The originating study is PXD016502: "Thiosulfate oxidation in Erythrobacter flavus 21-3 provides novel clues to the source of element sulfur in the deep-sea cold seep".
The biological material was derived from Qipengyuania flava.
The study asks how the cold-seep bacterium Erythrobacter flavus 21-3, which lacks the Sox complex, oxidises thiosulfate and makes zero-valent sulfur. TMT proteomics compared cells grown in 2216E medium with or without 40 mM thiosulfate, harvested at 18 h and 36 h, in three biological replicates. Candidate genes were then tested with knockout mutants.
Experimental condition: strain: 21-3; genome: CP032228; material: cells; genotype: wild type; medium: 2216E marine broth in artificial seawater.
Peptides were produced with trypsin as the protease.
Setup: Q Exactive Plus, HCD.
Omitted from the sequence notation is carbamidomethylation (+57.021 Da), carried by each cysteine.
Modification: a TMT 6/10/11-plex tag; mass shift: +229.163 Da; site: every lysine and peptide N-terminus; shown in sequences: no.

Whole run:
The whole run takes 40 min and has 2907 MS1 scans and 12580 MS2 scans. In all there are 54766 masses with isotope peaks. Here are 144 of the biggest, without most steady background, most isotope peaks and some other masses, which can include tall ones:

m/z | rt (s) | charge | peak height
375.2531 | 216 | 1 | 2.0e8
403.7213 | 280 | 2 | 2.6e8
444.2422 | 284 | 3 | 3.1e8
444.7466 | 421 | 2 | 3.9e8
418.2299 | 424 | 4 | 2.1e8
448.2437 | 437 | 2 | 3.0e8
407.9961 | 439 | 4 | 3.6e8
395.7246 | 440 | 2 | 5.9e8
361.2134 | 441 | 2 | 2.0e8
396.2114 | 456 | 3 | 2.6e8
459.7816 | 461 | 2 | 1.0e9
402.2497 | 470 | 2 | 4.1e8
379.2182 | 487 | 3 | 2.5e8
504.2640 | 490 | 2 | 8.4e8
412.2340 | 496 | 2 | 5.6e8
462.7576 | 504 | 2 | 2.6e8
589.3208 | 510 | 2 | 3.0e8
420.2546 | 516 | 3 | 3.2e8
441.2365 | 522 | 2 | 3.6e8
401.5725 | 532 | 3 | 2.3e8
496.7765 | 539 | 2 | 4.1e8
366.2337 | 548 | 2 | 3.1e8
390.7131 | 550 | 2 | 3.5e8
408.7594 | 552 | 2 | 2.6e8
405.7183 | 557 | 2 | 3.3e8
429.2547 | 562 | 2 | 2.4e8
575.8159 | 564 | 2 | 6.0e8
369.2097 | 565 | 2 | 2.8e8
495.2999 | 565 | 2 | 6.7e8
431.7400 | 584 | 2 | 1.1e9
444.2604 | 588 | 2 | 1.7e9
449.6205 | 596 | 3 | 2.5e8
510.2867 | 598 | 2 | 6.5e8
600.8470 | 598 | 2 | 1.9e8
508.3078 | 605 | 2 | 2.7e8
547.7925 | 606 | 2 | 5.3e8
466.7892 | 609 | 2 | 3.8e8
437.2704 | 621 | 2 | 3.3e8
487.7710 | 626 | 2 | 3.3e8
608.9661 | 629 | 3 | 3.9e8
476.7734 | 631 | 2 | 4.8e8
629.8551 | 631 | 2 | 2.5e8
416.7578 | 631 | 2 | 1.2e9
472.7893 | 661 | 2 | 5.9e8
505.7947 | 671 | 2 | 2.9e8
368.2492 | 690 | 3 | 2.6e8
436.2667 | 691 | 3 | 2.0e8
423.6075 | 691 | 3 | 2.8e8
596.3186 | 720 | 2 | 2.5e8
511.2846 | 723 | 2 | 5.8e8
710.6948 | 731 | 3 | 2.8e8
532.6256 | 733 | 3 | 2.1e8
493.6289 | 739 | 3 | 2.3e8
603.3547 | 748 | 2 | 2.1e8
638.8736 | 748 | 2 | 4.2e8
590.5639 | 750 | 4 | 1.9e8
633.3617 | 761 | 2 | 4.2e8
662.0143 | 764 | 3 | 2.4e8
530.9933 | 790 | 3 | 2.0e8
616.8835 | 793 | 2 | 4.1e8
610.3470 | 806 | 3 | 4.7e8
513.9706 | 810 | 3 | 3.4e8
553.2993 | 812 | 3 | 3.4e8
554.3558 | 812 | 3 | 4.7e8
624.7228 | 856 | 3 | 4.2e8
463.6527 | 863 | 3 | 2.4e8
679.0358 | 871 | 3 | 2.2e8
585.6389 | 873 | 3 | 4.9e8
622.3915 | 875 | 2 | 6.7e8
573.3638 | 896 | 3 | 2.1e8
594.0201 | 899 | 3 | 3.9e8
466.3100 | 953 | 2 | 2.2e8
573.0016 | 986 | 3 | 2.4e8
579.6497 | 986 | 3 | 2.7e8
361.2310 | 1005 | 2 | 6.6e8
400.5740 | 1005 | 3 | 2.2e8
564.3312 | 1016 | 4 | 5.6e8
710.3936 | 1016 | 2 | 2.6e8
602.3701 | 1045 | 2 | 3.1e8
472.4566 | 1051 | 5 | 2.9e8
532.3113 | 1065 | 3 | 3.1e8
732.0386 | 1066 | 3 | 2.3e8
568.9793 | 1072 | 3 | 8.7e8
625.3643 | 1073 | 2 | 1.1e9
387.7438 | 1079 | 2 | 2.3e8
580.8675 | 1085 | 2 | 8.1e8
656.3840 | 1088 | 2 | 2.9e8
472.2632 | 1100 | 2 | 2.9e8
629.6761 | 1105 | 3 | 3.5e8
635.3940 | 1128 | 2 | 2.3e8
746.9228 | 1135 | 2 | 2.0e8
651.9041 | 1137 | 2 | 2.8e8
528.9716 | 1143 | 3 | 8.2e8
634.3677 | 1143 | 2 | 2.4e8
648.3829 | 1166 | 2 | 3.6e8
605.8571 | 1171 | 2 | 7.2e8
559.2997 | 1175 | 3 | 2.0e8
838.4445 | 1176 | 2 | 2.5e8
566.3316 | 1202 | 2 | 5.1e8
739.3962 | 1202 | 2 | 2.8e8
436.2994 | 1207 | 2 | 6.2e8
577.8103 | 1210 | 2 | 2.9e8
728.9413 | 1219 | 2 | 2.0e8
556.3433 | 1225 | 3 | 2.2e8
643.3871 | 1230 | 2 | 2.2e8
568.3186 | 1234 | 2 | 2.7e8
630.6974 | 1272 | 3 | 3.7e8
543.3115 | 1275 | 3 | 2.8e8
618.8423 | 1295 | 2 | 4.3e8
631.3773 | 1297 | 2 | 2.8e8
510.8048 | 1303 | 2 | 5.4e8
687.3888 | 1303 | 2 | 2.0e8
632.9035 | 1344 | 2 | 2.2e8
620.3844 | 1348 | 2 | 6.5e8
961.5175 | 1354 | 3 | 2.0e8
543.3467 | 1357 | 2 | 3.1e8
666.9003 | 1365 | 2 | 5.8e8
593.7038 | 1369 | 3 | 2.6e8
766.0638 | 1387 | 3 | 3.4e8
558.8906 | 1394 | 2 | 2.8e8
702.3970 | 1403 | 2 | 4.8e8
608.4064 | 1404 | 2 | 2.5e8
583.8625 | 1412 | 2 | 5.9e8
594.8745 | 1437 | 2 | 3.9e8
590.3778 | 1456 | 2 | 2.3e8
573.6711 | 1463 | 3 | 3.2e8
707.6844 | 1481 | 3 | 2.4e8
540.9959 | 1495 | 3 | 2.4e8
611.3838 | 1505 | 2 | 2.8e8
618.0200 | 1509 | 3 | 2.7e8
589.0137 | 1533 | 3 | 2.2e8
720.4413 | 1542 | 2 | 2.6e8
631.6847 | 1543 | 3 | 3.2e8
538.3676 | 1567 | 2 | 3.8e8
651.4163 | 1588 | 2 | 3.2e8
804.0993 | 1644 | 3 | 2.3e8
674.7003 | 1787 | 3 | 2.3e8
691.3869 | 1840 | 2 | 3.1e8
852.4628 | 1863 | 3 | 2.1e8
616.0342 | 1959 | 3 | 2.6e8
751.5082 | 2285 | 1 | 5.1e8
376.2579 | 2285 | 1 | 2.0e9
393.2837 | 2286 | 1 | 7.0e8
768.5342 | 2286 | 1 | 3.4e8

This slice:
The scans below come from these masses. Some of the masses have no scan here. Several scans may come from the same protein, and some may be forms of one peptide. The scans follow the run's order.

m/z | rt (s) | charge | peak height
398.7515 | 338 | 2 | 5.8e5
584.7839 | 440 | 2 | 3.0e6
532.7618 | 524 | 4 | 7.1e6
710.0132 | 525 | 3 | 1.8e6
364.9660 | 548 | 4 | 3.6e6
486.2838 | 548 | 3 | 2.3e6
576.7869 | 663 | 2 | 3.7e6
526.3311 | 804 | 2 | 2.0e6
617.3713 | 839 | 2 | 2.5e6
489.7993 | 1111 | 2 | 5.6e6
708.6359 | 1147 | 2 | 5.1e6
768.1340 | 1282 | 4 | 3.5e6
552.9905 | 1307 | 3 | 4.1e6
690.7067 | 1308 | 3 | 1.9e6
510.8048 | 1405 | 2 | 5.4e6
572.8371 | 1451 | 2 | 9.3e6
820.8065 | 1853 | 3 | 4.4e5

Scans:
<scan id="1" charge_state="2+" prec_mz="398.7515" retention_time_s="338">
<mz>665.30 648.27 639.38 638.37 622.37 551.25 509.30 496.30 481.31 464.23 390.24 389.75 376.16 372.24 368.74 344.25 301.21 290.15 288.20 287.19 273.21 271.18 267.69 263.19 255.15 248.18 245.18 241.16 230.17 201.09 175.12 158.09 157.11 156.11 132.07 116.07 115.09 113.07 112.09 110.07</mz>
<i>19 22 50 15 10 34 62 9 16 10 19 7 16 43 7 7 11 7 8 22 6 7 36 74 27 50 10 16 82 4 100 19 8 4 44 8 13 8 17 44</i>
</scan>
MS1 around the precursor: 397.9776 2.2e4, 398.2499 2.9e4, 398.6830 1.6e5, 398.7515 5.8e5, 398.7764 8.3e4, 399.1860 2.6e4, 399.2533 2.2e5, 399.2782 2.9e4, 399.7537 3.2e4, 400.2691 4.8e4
Peak labels: -
Best candidate: not identified

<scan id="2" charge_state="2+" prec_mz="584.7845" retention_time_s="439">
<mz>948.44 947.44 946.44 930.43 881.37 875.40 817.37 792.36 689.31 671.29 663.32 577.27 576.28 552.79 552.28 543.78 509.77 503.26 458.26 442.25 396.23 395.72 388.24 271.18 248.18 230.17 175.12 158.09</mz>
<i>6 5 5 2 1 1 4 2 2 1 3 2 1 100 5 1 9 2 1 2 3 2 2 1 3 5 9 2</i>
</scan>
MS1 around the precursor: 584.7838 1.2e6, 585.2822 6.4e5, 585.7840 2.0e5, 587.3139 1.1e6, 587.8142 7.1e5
Peak labels: 158.09: y1-NH3+; 175.12: y1+; 230.17: intact tag; 271.18: y2-NH3+; 442.25: b2-CH4SO+; 552.79: prec-CH4SO++; 663.32: y5+; 689.31: b4-CH4SO+; 792.36: y6+; 817.37: b5-CH4SO+; 881.37: b5+
Best candidate: M(ox)ESCQIR
Estimated confidence: 90%

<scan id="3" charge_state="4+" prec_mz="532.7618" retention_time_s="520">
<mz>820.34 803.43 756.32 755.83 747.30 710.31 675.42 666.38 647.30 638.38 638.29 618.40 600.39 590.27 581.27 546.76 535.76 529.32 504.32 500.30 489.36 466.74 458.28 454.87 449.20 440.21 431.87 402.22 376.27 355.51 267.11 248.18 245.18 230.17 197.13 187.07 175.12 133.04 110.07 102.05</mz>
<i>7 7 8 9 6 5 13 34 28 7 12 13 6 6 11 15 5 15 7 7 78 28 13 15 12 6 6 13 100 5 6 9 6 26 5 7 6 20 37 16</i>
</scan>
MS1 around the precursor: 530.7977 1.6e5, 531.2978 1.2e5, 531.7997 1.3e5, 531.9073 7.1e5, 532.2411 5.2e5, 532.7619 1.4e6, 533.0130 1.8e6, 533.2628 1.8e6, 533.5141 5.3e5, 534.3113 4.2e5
Peak labels: 102.05: immonium E; 110.07: immonium H; 133.04: immonium C(cam); 187.07: internal GE; 230.17: intact tag; 245.18: y2++; 267.11: internal HE; 376.27: y1+; 402.22: b5++; 431.87: b9+++; 458.28: b2+; 466.74: b6++; 489.36: y2+; 529.32: b3+; 546.76: b7++; 581.27: b8-H2O++; 590.27: b8++; 600.39: y3-H2O+; 618.40: y3+; 638.29: b9-H2O++; 638.38: a4+; 647.30: b9++; 666.38: b4+; 675.42: y4+; 747.30: b11-NH3++; 755.83: b11++; 803.43: b5+; 820.34: b12++
Best candidate: VEAHHECSNCGELK
Estimated confidence: 99%

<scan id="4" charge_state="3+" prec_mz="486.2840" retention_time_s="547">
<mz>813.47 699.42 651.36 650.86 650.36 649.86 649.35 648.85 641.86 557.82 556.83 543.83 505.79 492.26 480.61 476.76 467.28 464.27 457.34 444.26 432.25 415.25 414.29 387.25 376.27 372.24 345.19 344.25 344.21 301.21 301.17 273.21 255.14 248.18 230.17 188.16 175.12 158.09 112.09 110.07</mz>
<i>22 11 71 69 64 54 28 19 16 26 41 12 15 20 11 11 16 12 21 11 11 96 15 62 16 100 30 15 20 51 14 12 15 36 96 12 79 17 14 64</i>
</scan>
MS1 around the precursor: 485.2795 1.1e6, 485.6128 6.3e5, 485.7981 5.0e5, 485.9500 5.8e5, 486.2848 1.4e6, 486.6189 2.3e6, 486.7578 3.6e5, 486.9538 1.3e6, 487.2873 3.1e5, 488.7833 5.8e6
Peak labels: 110.07: immonium H; 112.09: immonium R-NH3; 158.09: y1-NH3+; 175.12: y1+; 230.17: intact tag; 345.19: b1+; 464.27: a2+; 480.61: prec-NH3+++; 492.26: b2+; 556.83: y8++; 557.82: b6++
Best candidate: DFHAGKPAR
Estimated confidence: 95%

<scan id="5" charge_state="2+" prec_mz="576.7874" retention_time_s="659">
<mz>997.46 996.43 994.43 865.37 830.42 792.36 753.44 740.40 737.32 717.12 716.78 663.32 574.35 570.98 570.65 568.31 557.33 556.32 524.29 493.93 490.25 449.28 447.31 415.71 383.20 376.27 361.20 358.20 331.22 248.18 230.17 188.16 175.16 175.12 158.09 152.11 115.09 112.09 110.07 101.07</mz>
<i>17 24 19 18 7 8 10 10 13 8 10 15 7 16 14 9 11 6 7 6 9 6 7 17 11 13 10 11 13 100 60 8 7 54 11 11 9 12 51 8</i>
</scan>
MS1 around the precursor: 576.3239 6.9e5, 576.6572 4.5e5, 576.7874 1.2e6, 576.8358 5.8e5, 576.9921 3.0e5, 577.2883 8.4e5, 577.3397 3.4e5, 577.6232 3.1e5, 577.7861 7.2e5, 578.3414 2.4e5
Relative to scan 2, this peptide measures about 15.99 Da lighter. Recurring here: scan 2's y1+, y5+ and y6+. Moved by the same mass: scan 2's b5+ to 865.37.
Peak labels: 101.07: immonium Q; 112.09: immonium R-NH3; 158.09: y1-NH3+; 175.12: y1+; 230.17: intact tag; 490.25: b2+; 663.32: y5+; 737.32: b4+; 792.36: y6+; 865.37: b5+
Best candidate: MESCQIR
Estimated confidence: 98%

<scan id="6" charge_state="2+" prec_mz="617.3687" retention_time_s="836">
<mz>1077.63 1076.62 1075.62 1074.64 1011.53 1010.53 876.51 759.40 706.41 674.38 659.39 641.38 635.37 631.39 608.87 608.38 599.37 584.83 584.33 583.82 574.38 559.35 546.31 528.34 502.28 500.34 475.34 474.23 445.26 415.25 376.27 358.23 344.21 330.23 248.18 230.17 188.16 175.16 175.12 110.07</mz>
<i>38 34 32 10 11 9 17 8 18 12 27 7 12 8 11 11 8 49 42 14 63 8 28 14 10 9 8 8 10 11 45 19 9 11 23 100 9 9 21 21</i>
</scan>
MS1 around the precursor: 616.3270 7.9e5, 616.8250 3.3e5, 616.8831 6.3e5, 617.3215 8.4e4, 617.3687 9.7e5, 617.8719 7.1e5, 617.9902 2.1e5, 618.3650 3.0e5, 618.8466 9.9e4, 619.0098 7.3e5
Peak labels: 230.17: intact tag; 330.23: a1+; 358.23: b1+; 376.27: y1+; 415.25: b2+; 475.34: y2+; 500.34: a3+; 528.34: b3+; 599.37: b4+; 608.38: prec-H2O++; 608.87: prec-NH3++; 635.37: y3+; 706.41: y4+; 759.40: b5+; 876.51: y6+
Best candidate: QGIACVK
Estimated confidence: 90%

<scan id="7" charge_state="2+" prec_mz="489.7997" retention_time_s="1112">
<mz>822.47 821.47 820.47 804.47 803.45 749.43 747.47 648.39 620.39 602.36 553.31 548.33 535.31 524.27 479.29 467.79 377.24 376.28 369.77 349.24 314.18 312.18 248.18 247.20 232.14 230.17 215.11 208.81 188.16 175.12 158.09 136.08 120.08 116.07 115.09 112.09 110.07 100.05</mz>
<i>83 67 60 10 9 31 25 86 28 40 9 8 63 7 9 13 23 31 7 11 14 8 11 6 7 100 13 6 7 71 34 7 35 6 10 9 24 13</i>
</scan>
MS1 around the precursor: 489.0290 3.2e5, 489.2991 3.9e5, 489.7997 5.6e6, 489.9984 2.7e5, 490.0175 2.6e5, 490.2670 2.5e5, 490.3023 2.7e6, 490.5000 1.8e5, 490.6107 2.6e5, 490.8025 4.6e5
Peak labels: 112.09: immonium R-NH3; 120.08: immonium F; 158.09: y1-NH3+; 175.12: y1+; 215.11: y2-NH3+; 230.17: intact tag; 232.14: y2+; 314.18: y3-NH3+; 349.24: a1+; 377.24: b1+; 535.31: b3+; 602.36: y6+; 620.39: a4+; 648.39: b4+; 747.47: b5+; 804.47: b6+
Best candidate: FTGIVGR
Estimated confidence: 98%

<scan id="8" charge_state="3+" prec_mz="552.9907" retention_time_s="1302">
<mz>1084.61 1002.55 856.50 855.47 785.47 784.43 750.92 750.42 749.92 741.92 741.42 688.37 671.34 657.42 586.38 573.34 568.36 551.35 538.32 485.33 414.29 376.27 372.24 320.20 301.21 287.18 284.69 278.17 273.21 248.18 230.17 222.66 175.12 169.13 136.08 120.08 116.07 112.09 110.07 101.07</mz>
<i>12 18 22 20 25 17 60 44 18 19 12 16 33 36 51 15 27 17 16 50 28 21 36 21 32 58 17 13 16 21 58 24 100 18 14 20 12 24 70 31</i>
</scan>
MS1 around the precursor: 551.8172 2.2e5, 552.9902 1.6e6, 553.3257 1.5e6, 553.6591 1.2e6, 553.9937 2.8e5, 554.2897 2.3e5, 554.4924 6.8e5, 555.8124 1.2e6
Peak labels: 101.07: immonium Q; 112.09: immonium R-NH3; 175.12: y1+; 222.66: y3++; 230.17: intact tag; 273.21: a1+; 278.17: y4-H2O++; 287.18: y4++; 301.21: b1+; 372.24: b2+; 485.33: b3+; 568.36: b4-H2O+; 573.34: y4+; 586.38: b4+; 657.42: b5+; 671.34: y5-NH3+; 688.37: y5+; 741.92: b12++; 784.43: y6-NH3+; 785.47: b6+; 855.47: y7-NH3+; 856.50: b7+; 1084.61: b9+
Best candidate: AALTAQALDELRR
Estimated confidence: 99%

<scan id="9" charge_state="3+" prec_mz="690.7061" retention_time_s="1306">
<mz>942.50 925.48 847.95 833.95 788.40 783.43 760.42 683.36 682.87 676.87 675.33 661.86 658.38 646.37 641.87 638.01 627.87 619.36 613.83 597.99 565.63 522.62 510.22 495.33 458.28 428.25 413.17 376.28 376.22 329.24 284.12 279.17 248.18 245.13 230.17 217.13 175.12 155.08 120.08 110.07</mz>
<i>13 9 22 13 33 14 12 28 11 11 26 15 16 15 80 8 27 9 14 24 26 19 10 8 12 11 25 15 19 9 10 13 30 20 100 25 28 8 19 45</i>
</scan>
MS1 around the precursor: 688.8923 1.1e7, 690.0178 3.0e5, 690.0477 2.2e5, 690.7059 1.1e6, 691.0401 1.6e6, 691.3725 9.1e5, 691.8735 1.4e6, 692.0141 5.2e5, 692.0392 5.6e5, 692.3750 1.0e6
Peak labels: 110.07: immonium H; 120.08: immonium F; 230.17: intact tag; 279.17: y2+; 284.12: internal PGE; 329.24: b1+; 376.22: y3+; 413.17: internal PGEE; 458.28: b2+; 510.22: internal PGEEP; 641.87: b7++; 675.33: b4+; 783.43: b10++; 847.95: b11++; 925.48: b6+
Best candidate: VECGIHKPGEEPFL
Estimated confidence: 99%

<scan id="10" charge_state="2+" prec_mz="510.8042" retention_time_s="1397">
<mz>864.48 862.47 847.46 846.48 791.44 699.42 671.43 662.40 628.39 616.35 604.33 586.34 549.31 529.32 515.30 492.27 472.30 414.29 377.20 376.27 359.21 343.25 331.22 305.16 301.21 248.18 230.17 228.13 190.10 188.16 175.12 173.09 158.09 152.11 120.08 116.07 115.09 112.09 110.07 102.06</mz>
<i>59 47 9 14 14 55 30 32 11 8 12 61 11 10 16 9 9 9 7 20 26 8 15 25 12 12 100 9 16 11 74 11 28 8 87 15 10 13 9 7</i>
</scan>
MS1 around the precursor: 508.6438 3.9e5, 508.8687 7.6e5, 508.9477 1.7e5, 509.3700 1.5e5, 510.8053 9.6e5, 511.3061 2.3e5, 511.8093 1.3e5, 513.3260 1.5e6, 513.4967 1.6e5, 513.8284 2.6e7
Peak labels: 102.06: immonium E; 112.09: immonium R-NH3; 120.08: immonium F; 158.09: y1-NH3+; 175.12: y1+; 228.13: internal LGG; 230.17: intact tag; 305.16: y2-NH3+; 331.22: a1+; 359.21: b1+; 472.30: b2+; 529.32: b3+; 549.31: y5+; 586.34: b4+; 662.40: y6+; 671.43: a5+; 699.42: b5+; 846.48: b6+
Best candidate: ELGGLFR
Estimated confidence: 99%

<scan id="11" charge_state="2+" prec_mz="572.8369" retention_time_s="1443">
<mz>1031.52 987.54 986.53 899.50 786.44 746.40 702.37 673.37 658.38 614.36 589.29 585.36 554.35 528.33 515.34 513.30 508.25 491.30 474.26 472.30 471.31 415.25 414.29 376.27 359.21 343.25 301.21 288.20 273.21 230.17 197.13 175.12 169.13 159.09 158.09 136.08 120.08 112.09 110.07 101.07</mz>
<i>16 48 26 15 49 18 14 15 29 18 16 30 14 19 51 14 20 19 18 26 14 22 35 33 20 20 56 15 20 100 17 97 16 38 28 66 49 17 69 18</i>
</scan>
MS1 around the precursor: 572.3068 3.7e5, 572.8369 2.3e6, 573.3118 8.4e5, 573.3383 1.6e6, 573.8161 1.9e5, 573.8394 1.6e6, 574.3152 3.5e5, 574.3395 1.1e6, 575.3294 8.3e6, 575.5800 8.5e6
Peak labels: 101.07: immonium Q; 112.09: immonium R-NH3; 158.09: y1-NH3+; 159.09: immonium W; 175.12: y1+; 230.17: intact tag; 359.21: b1+; 472.30: b2+; 658.38: b3+; 673.37: y5+; 786.44: b4+; 899.50: b5+
Best candidate: ELWQLAR
Estimated confidence: 75%

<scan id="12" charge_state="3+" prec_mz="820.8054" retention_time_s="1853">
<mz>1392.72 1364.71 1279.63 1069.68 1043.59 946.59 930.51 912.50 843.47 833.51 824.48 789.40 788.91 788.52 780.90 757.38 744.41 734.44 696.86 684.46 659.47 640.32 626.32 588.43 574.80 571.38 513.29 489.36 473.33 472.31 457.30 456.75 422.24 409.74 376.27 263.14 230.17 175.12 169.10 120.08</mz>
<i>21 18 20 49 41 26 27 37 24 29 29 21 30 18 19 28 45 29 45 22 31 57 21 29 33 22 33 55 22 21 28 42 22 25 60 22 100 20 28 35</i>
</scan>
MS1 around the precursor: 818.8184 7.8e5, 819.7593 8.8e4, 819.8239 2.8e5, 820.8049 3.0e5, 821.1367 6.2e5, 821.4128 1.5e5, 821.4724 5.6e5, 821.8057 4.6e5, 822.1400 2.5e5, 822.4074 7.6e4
Peak labels: 120.08: immonium F; 230.17: intact tag; 263.14: y2+; 571.38: internal VNK; 684.46: internal LVNK; 734.44: y4+; 744.41: b5+; 833.51: y5+; 843.47: b6+; 912.50: b7-H2O+; 930.51: b7+; 946.59: y6+; 1043.59: b8+
Best candidate: ETLGNVSLIDGSVLVNKPF
Estimated confidence: 90%

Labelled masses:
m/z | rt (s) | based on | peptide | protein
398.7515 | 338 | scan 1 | no label | -
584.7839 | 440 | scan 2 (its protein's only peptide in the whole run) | M(ox)ESCQIR | Uracil-DNA glycosylase-like domain-containing protein (A0A5P6N8X7) (rests on one peptide)
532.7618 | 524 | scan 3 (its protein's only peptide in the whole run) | VEAHHECSNCGELK | rpmF (rests on one peptide)
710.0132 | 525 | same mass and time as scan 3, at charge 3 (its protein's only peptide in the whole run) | VEAHHECSNCGELK | rpmF (rests on one peptide)
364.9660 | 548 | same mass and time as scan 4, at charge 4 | DFHAGKPAR | Patatin-like protein (A0A5P6NCL3)
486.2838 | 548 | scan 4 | DFHAGKPAR | Patatin-like protein (A0A5P6NCL3)
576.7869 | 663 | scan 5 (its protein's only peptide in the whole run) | MESCQIR | Uracil-DNA glycosylase-like domain-containing protein (A0A5P6N8X7) (rests on one peptide)
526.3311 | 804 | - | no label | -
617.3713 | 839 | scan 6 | QGIACVK | Isocitrate lyase (A0A3T1CI88)
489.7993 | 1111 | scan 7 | FTGIVGR | Patatin-like protein (A0A5P6NCL3)
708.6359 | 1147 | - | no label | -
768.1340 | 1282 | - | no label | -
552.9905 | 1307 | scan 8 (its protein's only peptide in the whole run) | AALTAQALDELRR | ABC transporter ATP-binding protein (A0A3T1CGR4) (rests on one peptide)
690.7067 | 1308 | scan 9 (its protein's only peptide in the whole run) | VECGIHKPGEEPFL | cysH (rests on one peptide)
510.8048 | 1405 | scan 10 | ELGGLFR | Isocitrate lyase (A0A3T1CI88)
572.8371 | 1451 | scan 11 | ELWQLAR (uncertain) | Patatin-like protein (A0A5P6NCL3), if the peptide is right
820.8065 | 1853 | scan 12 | ETLGNVSLIDGSVLVNKPF | Patatin-like protein (A0A5P6NCL3)

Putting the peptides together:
- Scans 4, 7 and 12: 3 peptides of Patatin-like protein (D0Y83_10750, A0A5P6NCL3, Qipengyuania flava). These scans cover residues 38-46, 310-328 and 465-471 of its 771 residues. Scan 11 may belong here too.
- Scans 6 and 10: 2 peptides of Isocitrate lyase (EKJ_15710, A0A3T1CI88, Qipengyuania flava). These scans cover residues 143-149 and 488-494 of its 532 residues.